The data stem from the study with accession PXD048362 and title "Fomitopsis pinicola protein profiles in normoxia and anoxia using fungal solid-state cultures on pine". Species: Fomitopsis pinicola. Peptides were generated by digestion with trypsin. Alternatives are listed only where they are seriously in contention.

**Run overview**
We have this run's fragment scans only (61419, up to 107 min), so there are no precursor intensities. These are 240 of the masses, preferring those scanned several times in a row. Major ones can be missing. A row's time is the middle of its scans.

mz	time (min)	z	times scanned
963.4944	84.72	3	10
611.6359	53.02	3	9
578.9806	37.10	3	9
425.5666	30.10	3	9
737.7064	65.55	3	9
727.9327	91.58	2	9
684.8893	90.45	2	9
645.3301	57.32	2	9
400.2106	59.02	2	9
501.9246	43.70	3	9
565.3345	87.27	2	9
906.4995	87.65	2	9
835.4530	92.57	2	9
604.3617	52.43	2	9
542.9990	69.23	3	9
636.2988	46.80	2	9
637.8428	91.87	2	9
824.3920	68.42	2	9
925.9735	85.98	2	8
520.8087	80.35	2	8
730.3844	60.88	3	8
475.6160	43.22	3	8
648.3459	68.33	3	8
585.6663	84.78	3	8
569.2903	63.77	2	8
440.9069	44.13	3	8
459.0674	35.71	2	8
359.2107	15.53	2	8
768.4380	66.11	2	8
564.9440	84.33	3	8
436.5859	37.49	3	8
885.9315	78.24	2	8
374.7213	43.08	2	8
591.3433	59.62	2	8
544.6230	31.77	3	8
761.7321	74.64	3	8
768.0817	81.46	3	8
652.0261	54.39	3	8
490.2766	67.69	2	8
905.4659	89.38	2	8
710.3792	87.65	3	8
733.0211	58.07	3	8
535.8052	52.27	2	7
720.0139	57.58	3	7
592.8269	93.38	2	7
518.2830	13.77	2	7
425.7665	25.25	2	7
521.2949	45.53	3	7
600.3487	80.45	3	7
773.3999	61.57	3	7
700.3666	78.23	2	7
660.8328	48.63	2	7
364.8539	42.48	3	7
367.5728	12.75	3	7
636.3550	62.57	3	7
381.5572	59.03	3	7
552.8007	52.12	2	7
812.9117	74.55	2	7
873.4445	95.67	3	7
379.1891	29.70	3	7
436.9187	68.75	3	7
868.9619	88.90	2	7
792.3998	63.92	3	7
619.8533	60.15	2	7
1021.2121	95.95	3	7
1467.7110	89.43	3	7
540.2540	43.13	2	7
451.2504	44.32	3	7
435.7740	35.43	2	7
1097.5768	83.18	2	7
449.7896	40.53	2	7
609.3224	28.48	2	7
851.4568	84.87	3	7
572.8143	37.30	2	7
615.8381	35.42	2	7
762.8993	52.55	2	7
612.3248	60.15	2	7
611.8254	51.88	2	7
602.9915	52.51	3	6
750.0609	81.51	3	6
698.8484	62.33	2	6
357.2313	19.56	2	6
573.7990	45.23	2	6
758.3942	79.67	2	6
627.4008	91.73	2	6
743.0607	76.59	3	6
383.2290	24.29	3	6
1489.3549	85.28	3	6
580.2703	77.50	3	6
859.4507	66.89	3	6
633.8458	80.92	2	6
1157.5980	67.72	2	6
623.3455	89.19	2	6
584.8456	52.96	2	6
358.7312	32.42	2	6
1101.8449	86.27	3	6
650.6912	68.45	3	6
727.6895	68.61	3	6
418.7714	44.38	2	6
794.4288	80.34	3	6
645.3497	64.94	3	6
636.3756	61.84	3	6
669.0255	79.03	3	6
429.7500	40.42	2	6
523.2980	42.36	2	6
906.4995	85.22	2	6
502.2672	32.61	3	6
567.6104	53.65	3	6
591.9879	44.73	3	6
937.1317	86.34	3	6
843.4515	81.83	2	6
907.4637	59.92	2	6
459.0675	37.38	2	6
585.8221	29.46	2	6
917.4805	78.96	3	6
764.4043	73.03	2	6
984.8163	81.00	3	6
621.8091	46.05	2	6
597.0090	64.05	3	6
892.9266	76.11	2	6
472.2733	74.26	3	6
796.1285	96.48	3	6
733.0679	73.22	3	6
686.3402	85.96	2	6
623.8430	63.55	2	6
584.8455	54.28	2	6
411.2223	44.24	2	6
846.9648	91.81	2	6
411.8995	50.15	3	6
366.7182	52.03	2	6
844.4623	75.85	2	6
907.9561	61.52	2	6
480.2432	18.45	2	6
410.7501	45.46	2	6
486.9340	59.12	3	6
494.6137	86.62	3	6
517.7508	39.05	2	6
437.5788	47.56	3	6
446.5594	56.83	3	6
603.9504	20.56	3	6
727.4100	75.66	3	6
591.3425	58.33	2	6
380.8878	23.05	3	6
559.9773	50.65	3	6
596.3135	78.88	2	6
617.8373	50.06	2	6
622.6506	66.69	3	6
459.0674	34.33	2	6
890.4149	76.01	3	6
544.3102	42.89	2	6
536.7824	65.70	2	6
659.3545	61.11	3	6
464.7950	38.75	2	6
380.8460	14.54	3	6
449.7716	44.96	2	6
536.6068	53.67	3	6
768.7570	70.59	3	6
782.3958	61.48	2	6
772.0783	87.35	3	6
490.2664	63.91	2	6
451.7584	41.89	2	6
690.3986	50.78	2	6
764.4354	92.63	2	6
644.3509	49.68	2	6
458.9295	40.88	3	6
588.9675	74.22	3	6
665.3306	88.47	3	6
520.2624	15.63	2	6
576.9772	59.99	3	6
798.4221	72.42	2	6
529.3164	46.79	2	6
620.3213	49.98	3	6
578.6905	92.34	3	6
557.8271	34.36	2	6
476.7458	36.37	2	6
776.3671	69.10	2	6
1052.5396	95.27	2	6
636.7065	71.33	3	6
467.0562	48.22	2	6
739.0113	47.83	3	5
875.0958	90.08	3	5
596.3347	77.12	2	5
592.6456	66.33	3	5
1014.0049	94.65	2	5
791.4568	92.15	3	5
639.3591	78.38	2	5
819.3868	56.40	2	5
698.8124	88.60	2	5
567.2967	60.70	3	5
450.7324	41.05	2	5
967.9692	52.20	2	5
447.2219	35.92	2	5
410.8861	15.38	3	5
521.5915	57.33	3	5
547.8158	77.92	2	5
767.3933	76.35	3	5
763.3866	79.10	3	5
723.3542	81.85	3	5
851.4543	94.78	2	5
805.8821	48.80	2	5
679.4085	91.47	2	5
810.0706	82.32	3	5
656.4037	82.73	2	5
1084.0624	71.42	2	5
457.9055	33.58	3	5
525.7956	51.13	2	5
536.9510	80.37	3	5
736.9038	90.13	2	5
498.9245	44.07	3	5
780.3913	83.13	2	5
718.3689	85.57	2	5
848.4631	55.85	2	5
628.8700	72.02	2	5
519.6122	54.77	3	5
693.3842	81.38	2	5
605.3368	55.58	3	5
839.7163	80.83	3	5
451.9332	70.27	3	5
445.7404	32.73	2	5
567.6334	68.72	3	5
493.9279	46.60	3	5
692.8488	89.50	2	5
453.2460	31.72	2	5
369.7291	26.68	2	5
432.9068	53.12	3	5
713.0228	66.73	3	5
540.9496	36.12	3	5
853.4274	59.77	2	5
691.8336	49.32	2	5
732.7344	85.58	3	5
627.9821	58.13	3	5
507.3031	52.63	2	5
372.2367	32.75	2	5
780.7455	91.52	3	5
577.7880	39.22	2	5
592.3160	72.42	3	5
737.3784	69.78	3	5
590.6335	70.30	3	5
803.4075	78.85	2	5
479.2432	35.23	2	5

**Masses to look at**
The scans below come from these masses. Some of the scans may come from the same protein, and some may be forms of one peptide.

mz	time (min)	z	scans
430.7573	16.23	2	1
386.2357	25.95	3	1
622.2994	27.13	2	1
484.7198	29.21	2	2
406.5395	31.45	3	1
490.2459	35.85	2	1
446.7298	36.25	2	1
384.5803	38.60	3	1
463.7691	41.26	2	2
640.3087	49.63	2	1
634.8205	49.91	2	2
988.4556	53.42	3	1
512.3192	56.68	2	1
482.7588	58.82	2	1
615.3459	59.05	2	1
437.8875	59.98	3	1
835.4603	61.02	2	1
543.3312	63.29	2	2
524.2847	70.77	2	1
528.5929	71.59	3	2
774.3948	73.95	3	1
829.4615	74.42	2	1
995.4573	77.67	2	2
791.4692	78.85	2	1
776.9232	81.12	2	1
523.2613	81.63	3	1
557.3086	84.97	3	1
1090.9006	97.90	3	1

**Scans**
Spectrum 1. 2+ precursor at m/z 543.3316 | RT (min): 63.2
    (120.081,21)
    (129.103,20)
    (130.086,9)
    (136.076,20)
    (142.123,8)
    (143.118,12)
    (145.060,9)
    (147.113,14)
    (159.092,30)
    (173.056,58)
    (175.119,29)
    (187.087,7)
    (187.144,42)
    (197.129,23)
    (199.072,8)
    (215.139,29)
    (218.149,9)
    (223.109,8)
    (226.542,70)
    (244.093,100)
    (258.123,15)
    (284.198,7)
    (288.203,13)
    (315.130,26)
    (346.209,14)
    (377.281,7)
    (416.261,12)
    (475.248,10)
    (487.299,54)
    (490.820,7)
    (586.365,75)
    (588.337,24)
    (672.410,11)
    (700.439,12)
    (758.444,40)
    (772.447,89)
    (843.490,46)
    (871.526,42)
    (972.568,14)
What it could be: {"ITLGILEQAK": "possible, 50%", "ITLGLLEQAK": "possible, 50%"}
I/L variants: identical fragment masses.
Source protein: NAD-binding protein (FOMPIDRAFT_66148, S8EKL4, Fomitopsis schrenkii)
Fragment annotation (first sequence):
129.103,y1-H2O
130.086,y1-NH3
147.113,y1
187.144,a2
197.129,b2-H2O
215.139,b2
218.149,y2
284.198,int(LGI)
346.209,y3
475.248,y4
588.337,y5
758.444,y7
871.526,y8
972.568,y9
Further peaks fit a co-eluting peptide: DGAAWVAQLR (2+, m/z 543.79): b2 173.056, y1 175.119, b3 244.093, y2 288.203, b4 315.130, y3 416.261, y4 487.299, y5 586.365, y6 772.447, y7 843.490

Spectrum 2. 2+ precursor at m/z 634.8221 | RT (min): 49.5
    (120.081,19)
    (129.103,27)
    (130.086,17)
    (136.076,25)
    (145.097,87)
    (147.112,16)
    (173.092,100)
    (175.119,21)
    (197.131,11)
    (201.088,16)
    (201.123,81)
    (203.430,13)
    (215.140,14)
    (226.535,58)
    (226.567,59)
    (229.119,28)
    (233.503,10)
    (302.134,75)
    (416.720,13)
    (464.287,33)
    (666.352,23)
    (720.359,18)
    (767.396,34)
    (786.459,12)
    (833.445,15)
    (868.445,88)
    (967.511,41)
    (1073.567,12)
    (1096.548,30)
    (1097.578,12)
What it could be: {"TAEVTTSDFGLK": "confident, 99%"}
Source protein: AAA+ ATPase domain-containing protein (FOMPIDRAFT_1118749, S8EBE9, Fomitopsis schrenkii)
Fragment annotation:
120.081,Imm-F
129.103,y1-H2O
130.086,y1-NH3
145.097,a2
147.112,y1
173.092,b2
201.088,int(AE)
201.123,int(VT)
229.119,int(EV)
302.134,b3
464.287,y4
666.352,y6
767.396,y7
868.445,y8
967.511,y9
1096.548,y10

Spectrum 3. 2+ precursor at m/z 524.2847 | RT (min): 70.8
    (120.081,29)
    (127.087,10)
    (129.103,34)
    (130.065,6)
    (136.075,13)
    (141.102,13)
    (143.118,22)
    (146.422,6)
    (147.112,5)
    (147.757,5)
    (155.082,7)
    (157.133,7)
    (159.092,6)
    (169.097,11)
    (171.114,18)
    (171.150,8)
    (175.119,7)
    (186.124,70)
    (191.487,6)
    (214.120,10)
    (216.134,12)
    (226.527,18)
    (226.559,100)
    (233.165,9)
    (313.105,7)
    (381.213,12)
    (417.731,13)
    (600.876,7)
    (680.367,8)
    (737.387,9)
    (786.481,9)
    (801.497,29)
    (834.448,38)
What it could be: {"NVPGLWSFK": "confident, 99%"}
Source protein: peptidylprolyl isomerase (FOMPIDRAFT_1045363, S8EJK1, Fomitopsis schrenkii)
Fragment annotation:
120.081,Imm-F
129.103,y1-H2O
147.112,y1
159.092,Imm-W
186.124,a2
214.120,b2
381.213,y3
417.731,y7^2
680.367,y5
737.387,y6
834.448,y7

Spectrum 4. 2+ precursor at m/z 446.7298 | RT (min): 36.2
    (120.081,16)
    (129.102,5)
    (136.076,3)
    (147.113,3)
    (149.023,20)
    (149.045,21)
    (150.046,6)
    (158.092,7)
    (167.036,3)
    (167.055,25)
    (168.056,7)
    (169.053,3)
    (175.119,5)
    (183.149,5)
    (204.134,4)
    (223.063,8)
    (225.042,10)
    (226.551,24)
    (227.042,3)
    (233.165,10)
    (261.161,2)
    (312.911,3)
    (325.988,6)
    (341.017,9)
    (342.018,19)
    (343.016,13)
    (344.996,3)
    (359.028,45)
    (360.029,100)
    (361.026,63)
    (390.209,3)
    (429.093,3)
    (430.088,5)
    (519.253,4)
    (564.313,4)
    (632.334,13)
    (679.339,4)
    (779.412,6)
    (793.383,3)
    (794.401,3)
What it could be: {"VNDLFER": "possible, 45%", "VNDIFER": "possible, 45%"}
I/L variants: identical fragment masses.
Source protein: Uncharacterized protein (FOMPIDRAFT_72045, S8FHC9, Fomitopsis schrenkii)
Fragment annotation (first sequence):
120.081,Imm-F
158.092,y1-NH3
175.119,y1
564.313,y4
679.339,y5
793.383,y6

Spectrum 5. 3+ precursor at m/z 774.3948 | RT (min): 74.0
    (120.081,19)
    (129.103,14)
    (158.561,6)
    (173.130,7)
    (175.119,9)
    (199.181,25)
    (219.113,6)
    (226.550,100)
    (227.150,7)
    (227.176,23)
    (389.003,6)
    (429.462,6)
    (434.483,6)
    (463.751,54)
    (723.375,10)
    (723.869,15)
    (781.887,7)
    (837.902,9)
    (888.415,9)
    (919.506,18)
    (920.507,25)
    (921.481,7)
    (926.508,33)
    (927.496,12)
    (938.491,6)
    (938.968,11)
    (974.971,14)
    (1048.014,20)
What it could be: {"ILFATTNDYGALDPALC[Carbamidomethyl]RPGR": "likely, 75%", "LLFATTNDYGALDPALC[Carbamidomethyl]RPGR": "unlikely, 15%"}
I/L variants: identical fragment masses.
Source protein: AAA+ ATPase domain-containing protein (FOMPIDRAFT_1118749, S8EBE9, Fomitopsis schrenkii)
Fragment annotation (first sequence):
120.081,Imm-F
175.119,y1
199.181,a2
219.113,int(FA)
227.176,b2
463.751,y8^2
723.375,y13^2
837.902,y15^2
888.415,y16^2
926.508,y8
938.968,y17^2
1048.014,y19^2

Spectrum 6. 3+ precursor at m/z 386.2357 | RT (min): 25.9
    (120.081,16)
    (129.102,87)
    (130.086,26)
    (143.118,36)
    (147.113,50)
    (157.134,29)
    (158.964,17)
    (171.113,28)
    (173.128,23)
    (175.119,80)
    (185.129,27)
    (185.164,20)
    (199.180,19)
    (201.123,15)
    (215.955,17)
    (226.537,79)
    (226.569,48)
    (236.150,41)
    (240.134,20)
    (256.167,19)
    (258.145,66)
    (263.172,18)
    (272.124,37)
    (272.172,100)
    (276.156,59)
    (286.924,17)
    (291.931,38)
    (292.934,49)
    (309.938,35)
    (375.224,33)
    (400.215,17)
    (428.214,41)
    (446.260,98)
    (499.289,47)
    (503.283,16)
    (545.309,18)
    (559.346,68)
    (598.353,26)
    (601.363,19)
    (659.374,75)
What it could be: {"VKDGVVLAVEK": "confident, 99%"}
Source protein: Proteasome subunit alpha type (FOMPIDRAFT_1022685, S8FND5, Fomitopsis schrenkii)
Fragment annotation:
129.102,y1-H2O
130.086,y1-NH3
147.113,y1
256.167,int(GVV)
258.145,y2-H2O
272.124,int(DGV)
272.172,y8^3
276.156,y2
375.224,y3
400.215,b4
446.260,y4
499.289,b5
559.346,y5
598.353,b6

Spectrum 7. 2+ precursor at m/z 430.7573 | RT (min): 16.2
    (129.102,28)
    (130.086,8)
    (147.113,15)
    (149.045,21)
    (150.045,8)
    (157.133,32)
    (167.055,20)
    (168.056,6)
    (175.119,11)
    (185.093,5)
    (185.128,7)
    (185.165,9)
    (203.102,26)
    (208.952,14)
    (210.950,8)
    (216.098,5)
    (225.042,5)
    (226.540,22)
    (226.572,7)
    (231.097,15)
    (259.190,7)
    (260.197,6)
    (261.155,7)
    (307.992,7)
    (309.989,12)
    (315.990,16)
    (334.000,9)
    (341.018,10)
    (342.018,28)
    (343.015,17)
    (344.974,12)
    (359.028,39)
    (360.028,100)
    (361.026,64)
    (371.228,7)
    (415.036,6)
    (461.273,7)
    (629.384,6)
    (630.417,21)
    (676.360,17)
What it could be: {"TELEKLK": "possible, 50%"}
Source protein: Proteasome subunit alpha type (FOMPIDRAFT_1022685, S8FND5, Fomitopsis schrenkii), if the peptide is right
Fragment annotation:
129.102,y1-H2O
130.086,y1-NH3
147.113,y1
203.102,a2
231.097,b2
260.197,y2
371.228,y6-H2O^2
630.417,y5

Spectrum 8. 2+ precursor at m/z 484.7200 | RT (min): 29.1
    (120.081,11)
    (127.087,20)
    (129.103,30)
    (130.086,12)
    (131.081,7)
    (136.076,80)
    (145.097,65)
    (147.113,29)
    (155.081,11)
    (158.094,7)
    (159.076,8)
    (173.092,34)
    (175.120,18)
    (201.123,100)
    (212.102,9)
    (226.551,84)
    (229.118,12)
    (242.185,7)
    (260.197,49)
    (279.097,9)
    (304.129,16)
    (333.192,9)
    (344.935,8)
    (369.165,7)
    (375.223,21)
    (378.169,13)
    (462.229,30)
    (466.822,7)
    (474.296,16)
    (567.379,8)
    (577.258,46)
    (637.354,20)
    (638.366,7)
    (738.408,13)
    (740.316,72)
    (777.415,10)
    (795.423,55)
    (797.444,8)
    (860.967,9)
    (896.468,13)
What it could be: {"DLYDEASR": "confident, 99%"}
Source protein: Proteasome subunit alpha type (FOMPIDRAFT_1022685, S8FND5, Fomitopsis schrenkii)
Fragment annotation:
136.076,Imm-Y
158.094,y1-NH3
175.120,y1
201.123,a2
229.118,b2
333.192,y3
462.229,y4
577.258,y5
740.316,y6

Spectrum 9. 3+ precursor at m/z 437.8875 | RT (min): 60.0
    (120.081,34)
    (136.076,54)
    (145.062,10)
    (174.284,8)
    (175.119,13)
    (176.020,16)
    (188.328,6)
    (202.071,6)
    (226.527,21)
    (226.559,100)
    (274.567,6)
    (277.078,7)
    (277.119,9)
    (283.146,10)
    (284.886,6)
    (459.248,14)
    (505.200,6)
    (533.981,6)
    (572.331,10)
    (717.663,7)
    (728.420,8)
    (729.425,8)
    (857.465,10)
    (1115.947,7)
What it could be: {"SGYFEGVIFHR": "confident, 99%"}
Source protein: peptidylprolyl isomerase (FOMPIDRAFT_1045363, S8EJK1, Fomitopsis schrenkii)
Fragment annotation:
120.081,Imm-F
136.076,Imm-Y
145.062,b2
175.119,y1
277.119,int(FE)
459.248,y3
572.331,y4
728.420,y6
857.465,y7

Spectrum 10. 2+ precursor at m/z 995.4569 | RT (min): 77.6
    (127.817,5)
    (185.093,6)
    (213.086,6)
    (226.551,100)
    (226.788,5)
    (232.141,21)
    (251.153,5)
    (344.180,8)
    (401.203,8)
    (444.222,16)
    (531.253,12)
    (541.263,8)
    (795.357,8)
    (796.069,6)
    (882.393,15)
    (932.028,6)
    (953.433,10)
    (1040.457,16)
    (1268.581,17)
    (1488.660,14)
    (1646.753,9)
What it could be: {"[Acetyl]-TSIGTGYDLSASTYSPDGR": "confident, 99%"}
Source protein: Proteasome subunit alpha type (FOMPIDRAFT_1022685, S8FND5, Fomitopsis schrenkii)
Fragment annotation:
185.093,int(SP)
213.086,b2-H2O
232.141,y2
344.180,b3
401.203,b4
444.222,y4
531.253,y5
541.263,b6-H2O
795.357,y7
882.393,y8
953.433,y9
1040.457,y10
1268.581,y12
1488.660,y14
1646.753,y16

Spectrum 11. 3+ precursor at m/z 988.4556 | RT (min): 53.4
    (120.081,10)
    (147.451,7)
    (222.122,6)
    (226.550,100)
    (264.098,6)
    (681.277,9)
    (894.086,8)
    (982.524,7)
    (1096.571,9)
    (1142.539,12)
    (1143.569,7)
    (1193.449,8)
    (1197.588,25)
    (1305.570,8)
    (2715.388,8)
What it could be: {"APANPDDPGEGDGFAGQAVTNSNEGHGLLR": "possible, 60%"}
Source protein: Uncharacterized protein (FOMPIDRAFT_72045, S8FHC9, Fomitopsis schrenkii), if the peptide is right
Fragment annotation:
120.081,Imm-F
222.122,b3-H2O
681.277,b7
982.524,y9
1096.571,y10
1193.449,b13
1197.588,y11
1305.570,y26^2

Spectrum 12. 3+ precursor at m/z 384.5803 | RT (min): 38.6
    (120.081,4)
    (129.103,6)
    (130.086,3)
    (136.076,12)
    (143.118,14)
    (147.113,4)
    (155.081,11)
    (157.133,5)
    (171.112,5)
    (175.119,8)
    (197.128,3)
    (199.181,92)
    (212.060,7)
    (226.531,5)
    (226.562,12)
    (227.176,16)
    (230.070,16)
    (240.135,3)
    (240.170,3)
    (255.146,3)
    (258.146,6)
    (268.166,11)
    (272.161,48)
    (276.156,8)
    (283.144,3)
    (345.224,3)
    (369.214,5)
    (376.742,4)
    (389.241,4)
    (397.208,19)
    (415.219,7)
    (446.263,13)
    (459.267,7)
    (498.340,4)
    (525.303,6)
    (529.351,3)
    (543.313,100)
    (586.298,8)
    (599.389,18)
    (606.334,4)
What it could be: {"KAVAINPLLGR": "possible, 60%"}
Source protein: Uncharacterized protein (FOMPIDRAFT_72045, S8FHC9, Fomitopsis schrenkii), if the peptide is right
Fragment annotation:
175.119,y1
345.224,y3

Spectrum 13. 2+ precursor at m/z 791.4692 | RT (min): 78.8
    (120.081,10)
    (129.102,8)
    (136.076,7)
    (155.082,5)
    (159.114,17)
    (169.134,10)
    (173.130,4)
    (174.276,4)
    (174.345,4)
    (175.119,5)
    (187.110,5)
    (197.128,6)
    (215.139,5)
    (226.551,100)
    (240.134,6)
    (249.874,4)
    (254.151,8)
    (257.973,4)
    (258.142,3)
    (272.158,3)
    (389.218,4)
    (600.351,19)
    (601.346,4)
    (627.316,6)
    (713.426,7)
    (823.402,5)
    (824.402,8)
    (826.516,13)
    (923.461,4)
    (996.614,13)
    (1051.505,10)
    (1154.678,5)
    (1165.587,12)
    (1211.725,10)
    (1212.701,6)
What it could be: {"VGTLGSAGILIPGVTAR": "confident, 99%"}
Source protein: Acetyl-CoA synthetase-like protein (FOMPIDRAFT_1118223, S8FM56, Fomitopsis schrenkii)
Fragment annotation:
129.102,a2
175.119,y1
240.134,b3-H2O
254.151,int(PGV)
258.142,b3
272.158,int(GTL)
600.351,y6
713.426,y7
826.516,y8
996.614,y10
1154.678,y12
1211.725,y13

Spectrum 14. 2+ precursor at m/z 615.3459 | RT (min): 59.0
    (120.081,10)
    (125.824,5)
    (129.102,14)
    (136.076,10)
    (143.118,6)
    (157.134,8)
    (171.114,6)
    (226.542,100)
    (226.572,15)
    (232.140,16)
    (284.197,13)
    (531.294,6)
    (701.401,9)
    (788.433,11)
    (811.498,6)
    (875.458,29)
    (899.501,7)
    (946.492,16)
What it could be: {"IGLASSGLLADGR": "confident, 99%"}
Source protein: Proteasome subunit alpha type (FOMPIDRAFT_1022685, S8FND5, Fomitopsis schrenkii)
Fragment annotation:
143.118,a2
171.114,b2
232.140,y2
284.197,b3
531.294,y5
701.401,y7
788.433,y8
875.458,y9
946.492,y10

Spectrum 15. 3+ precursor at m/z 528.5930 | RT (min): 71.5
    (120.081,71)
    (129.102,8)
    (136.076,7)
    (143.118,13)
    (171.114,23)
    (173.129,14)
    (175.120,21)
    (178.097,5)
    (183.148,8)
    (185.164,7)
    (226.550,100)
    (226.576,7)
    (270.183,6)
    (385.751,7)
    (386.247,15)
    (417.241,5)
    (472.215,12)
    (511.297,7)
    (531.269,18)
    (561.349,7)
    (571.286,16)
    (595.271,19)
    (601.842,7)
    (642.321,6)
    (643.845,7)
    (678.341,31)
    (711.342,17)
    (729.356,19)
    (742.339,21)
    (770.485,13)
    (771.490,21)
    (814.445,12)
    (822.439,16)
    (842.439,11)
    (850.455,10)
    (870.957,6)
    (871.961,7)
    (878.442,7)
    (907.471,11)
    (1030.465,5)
What it could be: {"ARDEVASLFSM[Oxidation]WR": "confident, 99%"}
Source protein: Proteasome subunit alpha type (FOMPIDRAFT_1022685, S8FND5, Fomitopsis schrenkii)
Fragment annotation:
120.081,Imm-F
175.120,y1
472.215,b4
531.269,y4-CH4SO
571.286,b5
595.271,y4
642.321,b6
678.341,y5-CH4SO
711.342,b7-H2O
729.356,b7
742.339,y5
814.445,a8
842.439,b8

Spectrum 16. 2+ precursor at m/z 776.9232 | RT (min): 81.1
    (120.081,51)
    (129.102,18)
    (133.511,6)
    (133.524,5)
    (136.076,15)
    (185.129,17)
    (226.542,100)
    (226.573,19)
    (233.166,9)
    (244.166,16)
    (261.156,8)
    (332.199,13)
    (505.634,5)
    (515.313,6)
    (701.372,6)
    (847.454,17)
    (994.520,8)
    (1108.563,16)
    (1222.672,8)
What it could be: {"IAFLNFSSGTTGLPK": "confident, 99%"}
Source protein: Acetyl-CoA synthetase-like protein (FOMPIDRAFT_1118223, S8FM56, Fomitopsis schrenkii)
Fragment annotation:
120.081,Imm-F
129.102,y1-H2O
185.129,b2
244.166,y2
332.199,b3
515.313,y5
847.454,y9
994.520,y10
1108.563,y11

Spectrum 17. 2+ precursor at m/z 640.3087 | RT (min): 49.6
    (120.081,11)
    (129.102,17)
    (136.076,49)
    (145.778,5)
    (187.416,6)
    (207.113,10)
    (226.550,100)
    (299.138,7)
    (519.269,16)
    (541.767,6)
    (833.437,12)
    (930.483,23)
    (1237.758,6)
What it could be: {"ADYPNSIAC[Carbamidomethyl]LR": "probable, 90%"}
Source protein: Uncharacterized protein (FOMPIDRAFT_72045, S8FHC9, Fomitopsis schrenkii)
Fragment annotation:
136.076,Imm-Y
299.138,int(PNS)
519.269,y4
833.437,y7
930.483,y8

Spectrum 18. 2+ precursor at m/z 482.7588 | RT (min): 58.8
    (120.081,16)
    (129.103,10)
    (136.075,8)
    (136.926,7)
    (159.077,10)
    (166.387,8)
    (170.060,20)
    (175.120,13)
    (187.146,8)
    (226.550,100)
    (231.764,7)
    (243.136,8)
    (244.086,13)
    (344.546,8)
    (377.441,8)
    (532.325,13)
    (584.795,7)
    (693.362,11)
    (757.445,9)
What it could be: {"SALEIFER": "likely, 65%"}
Source protein: Uncharacterized protein (FOMPIDRAFT_72045, S8FHC9, Fomitopsis schrenkii), if the peptide is right
Fragment annotation:
120.081,Imm-F
159.077,b2
175.120,y1
693.362,y5

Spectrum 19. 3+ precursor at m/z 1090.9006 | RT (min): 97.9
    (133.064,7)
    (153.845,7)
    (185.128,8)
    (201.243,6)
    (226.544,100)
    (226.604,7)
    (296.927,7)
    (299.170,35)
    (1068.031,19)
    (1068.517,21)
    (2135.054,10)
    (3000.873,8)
What it could be: {"ALNIPTVWLQPGAEDETVVSYIKENGLEGK": "possible, 60%"}
Source protein: NAD-binding protein (FOMPIDRAFT_66148, S8EKL4, Fomitopsis schrenkii), if the peptide is right
Fragment annotation:
185.128,b2
299.170,b3
1068.031,y20^2
2135.054,y20

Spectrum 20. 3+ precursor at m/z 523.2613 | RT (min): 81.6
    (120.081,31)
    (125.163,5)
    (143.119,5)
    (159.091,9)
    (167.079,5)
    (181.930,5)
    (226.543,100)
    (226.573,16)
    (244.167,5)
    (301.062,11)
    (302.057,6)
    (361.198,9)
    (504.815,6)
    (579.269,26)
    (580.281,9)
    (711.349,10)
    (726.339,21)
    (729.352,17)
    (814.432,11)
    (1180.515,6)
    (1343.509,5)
Against scan 15, the neutral mass is about 16.00 Da lighter. The peaks in common include that scan's b7. Shifted by that mass: that scan's y4 to 579.269, y5 to 726.339.
What it could be: {"ARDEVASLFSMWR": "probable, 90%"}
Source protein: Proteasome subunit alpha type (FOMPIDRAFT_1022685, S8FND5, Fomitopsis schrenkii)
Fragment annotation:
120.081,Imm-F
159.091,Imm-W
361.198,y2
579.269,y4
711.349,b7-H2O
726.339,y5
729.352,b7

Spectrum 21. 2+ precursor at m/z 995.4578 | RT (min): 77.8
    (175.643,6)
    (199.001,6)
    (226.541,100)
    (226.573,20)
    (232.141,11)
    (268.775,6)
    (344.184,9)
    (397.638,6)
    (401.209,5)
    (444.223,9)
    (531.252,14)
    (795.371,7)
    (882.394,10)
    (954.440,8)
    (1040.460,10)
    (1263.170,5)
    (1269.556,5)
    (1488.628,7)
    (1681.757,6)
Same precursor as scan 10 and at about the same time. The peaks in common include scan 10's b3, b4, y2, y4, y5, y7, y8 and y10.
What it could be: {"[Acetyl]-TSIGTGYDLSASTYSPDGR": "probable, 90%"}
Source protein: Proteasome subunit alpha type (FOMPIDRAFT_1022685, S8FND5, Fomitopsis schrenkii)
Fragment annotation:
232.141,y2
344.184,b3
401.209,b4
444.223,y4
531.252,y5
795.371,y7
882.394,y8
1040.460,y10

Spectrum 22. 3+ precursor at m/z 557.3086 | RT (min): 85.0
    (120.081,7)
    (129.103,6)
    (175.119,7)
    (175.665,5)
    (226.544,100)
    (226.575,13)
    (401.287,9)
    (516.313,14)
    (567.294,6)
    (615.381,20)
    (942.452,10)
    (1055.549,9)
What it could be: {"EAVREVEEIVDILR": "probable, 90%"}
Source protein: Uncharacterized protein (FOMPIDRAFT_72045, S8FHC9, Fomitopsis schrenkii)
Fragment annotation:
175.119,y1
401.287,y3
516.313,y4
567.294,b5-H2O
615.381,y5
942.452,b8

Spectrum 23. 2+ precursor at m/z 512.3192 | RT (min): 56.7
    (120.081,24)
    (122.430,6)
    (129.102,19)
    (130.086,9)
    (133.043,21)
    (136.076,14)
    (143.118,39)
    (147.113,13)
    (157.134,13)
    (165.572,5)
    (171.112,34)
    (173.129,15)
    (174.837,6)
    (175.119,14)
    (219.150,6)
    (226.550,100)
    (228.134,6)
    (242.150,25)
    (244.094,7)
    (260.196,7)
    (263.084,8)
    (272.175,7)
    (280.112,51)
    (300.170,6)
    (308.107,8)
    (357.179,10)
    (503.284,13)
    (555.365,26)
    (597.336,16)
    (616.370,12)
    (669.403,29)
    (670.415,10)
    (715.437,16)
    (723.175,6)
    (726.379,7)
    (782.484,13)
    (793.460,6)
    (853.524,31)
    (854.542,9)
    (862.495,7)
What it could be: {"AVAINPLLGR": "confident, 99%"}
Source protein: Uncharacterized protein (FOMPIDRAFT_72045, S8FHC9, Fomitopsis schrenkii)
Fragment annotation:
143.118,a2
171.112,b2
175.119,y1
242.150,b3
555.365,y5
669.403,y6
782.484,y7
853.524,y8

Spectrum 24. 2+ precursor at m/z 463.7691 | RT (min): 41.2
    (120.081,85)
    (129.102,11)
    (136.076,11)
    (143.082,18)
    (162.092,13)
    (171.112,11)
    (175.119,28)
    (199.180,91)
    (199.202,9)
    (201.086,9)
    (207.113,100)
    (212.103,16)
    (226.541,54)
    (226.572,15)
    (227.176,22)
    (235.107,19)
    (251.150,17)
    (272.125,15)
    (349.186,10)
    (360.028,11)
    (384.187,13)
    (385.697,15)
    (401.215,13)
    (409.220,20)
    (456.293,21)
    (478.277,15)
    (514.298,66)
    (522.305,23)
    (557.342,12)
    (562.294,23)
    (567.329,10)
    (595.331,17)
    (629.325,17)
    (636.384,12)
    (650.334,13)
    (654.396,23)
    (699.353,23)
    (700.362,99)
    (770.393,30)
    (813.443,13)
What it could be: {"LIADLPER": "confident, 99%"}
Source protein: AAA+ ATPase domain-containing protein (FOMPIDRAFT_1118749, S8EBE9, Fomitopsis schrenkii)
Fragment annotation:
175.119,y1
199.180,a2
227.176,b2
384.187,y3-NH3
401.215,y3
514.298,y4
629.325,y5
700.362,y6
813.443,y7
Further peaks fit a co-eluting peptide: LHSALPNPTALPR (3+, m/z 462.93): b2 251.150, b4 409.220, y4 456.293, b5 522.305, y5 557.342, y6 654.396

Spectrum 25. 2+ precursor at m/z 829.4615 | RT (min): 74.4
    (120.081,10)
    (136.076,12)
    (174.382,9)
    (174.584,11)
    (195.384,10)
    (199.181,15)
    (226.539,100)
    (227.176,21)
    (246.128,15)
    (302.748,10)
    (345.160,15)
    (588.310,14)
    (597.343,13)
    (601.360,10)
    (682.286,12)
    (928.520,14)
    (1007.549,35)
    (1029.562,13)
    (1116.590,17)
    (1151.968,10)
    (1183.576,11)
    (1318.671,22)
What it could be: {"LIISDSTGLAVAEAAAR": "probable, 90%"}
Source protein: Acetyl-CoA synthetase-like protein (FOMPIDRAFT_1118223, S8FM56, Fomitopsis schrenkii)
Fragment annotation:
199.181,a2
227.176,b2
588.310,y6
928.520,y10
1029.562,y11
1116.590,y12
1318.671,y14

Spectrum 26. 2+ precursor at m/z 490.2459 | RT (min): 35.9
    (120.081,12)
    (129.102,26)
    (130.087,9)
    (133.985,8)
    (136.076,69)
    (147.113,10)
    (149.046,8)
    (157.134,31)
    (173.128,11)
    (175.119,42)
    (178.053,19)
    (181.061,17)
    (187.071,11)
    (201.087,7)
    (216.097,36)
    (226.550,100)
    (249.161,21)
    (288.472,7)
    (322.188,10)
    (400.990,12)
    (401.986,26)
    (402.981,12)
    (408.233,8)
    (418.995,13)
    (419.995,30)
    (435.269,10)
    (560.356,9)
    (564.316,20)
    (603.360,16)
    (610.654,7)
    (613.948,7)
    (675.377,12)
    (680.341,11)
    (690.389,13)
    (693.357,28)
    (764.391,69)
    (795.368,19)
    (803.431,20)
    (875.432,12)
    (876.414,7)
What it could be: {"SQAEELFR": "confident, 99%"}
Source protein: AAA+ ATPase domain-containing protein (FOMPIDRAFT_1118749, S8EBE9, Fomitopsis schrenkii)
Fragment annotation:
120.081,Imm-F
175.119,y1
216.097,b2
322.188,y2
435.269,y3
564.316,y4
693.357,y5
764.391,y6
875.432,y7-NH3

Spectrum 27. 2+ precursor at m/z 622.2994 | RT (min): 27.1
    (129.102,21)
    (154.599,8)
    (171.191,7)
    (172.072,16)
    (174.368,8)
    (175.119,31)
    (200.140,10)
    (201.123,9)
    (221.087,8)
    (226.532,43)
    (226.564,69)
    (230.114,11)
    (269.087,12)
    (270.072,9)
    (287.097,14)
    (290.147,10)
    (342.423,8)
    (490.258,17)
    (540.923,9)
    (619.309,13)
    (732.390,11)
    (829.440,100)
What it could be: {"GNDQPLETVDR": "confident, 99%"}
Source protein: peptidylprolyl isomerase (FOMPIDRAFT_1045363, S8EJK1, Fomitopsis schrenkii)
Fragment annotation:
172.072,b2
175.119,y1
201.123,int(TV)
269.087,b3-H2O
270.072,b3-NH3
287.097,b3
290.147,y2
490.258,y4
619.309,y5
732.390,y6
829.440,y7

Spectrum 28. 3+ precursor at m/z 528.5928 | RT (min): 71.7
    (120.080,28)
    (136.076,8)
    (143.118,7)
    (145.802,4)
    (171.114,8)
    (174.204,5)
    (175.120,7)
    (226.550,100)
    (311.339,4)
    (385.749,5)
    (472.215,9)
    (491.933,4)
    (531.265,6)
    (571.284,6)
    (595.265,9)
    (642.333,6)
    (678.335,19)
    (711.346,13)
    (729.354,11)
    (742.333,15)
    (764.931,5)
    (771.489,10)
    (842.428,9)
The same precursor as scan 15 and at about the same time. Recurring here: scan 15's b4, b5, b7, b8, y1, y4 and y5.
What it could be: {"ARDEVASLFSM[Oxidation]WR": "confident, 99%"}
Source protein: Proteasome subunit alpha type (FOMPIDRAFT_1022685, S8FND5, Fomitopsis schrenkii)
Fragment annotation:
120.080,Imm-F
175.120,y1
472.215,b4
531.265,y4-CH4SO
571.284,b5
595.265,y4
678.335,y5-CH4SO
711.346,b7-H2O
729.354,b7
742.333,y5
842.428,b8

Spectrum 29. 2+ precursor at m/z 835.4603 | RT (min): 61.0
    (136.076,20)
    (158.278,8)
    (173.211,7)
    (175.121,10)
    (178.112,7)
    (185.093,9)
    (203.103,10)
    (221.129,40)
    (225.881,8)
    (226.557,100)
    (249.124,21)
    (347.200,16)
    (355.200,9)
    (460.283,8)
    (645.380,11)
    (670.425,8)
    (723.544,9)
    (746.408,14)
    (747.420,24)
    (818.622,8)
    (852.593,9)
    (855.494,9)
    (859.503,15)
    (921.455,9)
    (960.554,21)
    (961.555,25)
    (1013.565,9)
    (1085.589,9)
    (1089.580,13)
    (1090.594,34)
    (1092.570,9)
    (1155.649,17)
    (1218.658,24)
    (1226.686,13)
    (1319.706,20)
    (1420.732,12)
What it could be: {"GLTTAAAAASANPLLAEK": "probable, 90%"}
Source protein: peptidylprolyl isomerase (FOMPIDRAFT_1045363, S8EJK1, Fomitopsis schrenkii)
Fragment annotation:
347.200,y3
355.200,b4-H2O
460.283,y4
670.425,y6
855.494,y8
1013.565,y10
1155.649,y12
1226.686,y13

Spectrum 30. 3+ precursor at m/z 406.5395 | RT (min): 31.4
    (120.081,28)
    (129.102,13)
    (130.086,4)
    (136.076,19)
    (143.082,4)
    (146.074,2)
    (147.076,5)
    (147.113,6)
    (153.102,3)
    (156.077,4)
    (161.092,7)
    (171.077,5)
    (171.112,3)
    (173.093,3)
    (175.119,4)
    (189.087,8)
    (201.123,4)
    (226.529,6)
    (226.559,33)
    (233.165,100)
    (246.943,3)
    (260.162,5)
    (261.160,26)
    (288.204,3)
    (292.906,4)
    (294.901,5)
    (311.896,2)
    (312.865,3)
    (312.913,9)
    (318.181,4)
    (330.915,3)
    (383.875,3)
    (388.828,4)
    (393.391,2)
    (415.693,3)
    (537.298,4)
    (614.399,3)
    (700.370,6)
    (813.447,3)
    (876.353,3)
What it could be: {"STTDLYDFKK": "probable, 90%"}
Source protein: peptidylprolyl isomerase (FOMPIDRAFT_1045363, S8EJK1, Fomitopsis schrenkii)
Fragment annotation:
120.081,Imm-F
129.102,y1-H2O
130.086,y1-NH3
136.076,Imm-Y
147.113,y1
161.092,a2
171.077,b2-H2O
189.087,b2
537.298,y4
700.370,y5
813.447,y6

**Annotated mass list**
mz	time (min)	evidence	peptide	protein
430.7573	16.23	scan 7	TELEKLK (only a guess)	Proteasome subunit alpha type (S8FND5), if the peptide is right
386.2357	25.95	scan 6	VKDGVVLAVEK	Proteasome subunit alpha type (S8FND5)
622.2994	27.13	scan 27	GNDQPLETVDR	peptidylprolyl isomerase (S8EJK1)
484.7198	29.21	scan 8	DLYDEASR	Proteasome subunit alpha type (S8FND5)
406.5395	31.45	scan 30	STTDLYDFKK	peptidylprolyl isomerase (S8EJK1)
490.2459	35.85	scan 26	SQAEELFR	AAA+ ATPase domain-containing protein (S8EBE9)
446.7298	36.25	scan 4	VNDLFER (I or L uncertain)	Uncharacterized protein (S8FHC9)
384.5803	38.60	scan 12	KAVAINPLLGR (uncertain)	Uncharacterized protein (S8FHC9), if the peptide is right
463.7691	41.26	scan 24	LIADLPER	AAA+ ATPase domain-containing protein (S8EBE9)
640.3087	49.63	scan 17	ADYPNSIAC[Carbamidomethyl]LR	Uncharacterized protein (S8FHC9)
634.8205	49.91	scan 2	TAEVTTSDFGLK	AAA+ ATPase domain-containing protein (S8EBE9)
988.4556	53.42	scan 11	APANPDDPGEGDGFAGQAVTNSNEGHGLLR (uncertain)	Uncharacterized protein (S8FHC9), if the peptide is right
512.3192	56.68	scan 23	AVAINPLLGR	Uncharacterized protein (S8FHC9)
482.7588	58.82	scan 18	SALEIFER (uncertain)	Uncharacterized protein (S8FHC9), if the peptide is right
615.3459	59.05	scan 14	IGLASSGLLADGR	Proteasome subunit alpha type (S8FND5)
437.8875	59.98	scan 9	SGYFEGVIFHR	peptidylprolyl isomerase (S8EJK1)
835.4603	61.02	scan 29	GLTTAAAAASANPLLAEK	peptidylprolyl isomerase (S8EJK1)
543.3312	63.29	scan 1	ITLGILEQAK (I or L uncertain)	NAD-binding protein (S8EKL4)
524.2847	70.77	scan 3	NVPGLWSFK	peptidylprolyl isomerase (S8EJK1)
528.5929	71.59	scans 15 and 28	ARDEVASLFSM[Oxidation]WR	Proteasome subunit alpha type (S8FND5)
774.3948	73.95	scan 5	ILFATTNDYGALDPALC[Carbamidomethyl]RPGR (I or L uncertain)	AAA+ ATPase domain-containing protein (S8EBE9)
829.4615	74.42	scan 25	LIISDSTGLAVAEAAAR	Acetyl-CoA synthetase-like protein (S8FM56)
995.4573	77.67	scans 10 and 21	[Acetyl]-TSIGTGYDLSASTYSPDGR	Proteasome subunit alpha type (S8FND5)
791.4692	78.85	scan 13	VGTLGSAGILIPGVTAR	Acetyl-CoA synthetase-like protein (S8FM56)
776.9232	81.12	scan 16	IAFLNFSSGTTGLPK	Acetyl-CoA synthetase-like protein (S8FM56)
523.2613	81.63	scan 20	ARDEVASLFSMWR	Proteasome subunit alpha type (S8FND5)
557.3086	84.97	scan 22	EAVREVEEIVDILR	Uncharacterized protein (S8FHC9)
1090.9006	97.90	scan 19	ALNIPTVWLQPGAEDETVVSYIKENGLEGK (uncertain)	NAD-binding protein (S8EKL4), if the peptide is right

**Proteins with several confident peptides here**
- Scans 2, 5, 24 and 26: 4 peptides of AAA+ ATPase domain-containing protein (FOMPIDRAFT_1118749, S8EBE9, Fomitopsis schrenkii). These scans cover residues 97-108, 300-307, 377-397 and 410-417 of its 533 residues.
- Scans 3, 9, 27, 29 and 30: 5 peptides of peptidylprolyl isomerase (FOMPIDRAFT_1045363, S8EJK1, Fomitopsis schrenkii). These scans cover residues 213-223, 264-282, 427-444 and 540-550 of its 660 residues.
- Scans 4, 17, 22 and 23: 4 peptides of Uncharacterized protein (FOMPIDRAFT_72045, S8FHC9, Fomitopsis schrenkii). These scans cover residues 539-549, 551-560, 741-747 and 803-816 of its 865 residues. Scans 11, 12 and 18 may belong here too.
- Scans 6, 8, 10, 14, 15, 20, 21 and 28: 5 peptides of Proteasome subunit alpha type (FOMPIDRAFT_1022685, S8FND5, Fomitopsis schrenkii). These scans cover residues 2-20, 42-52, 74-86, 92-104 and 230-237 of its 247 residues. Scan 7 may belong here too.
- Scans 13, 16 and 25: 3 peptides of Acetyl-CoA synthetase-like protein (FOMPIDRAFT_1118223, S8FM56, Fomitopsis schrenkii). These scans cover residues 126-142, 195-209 and 369-385 of its 572 residues.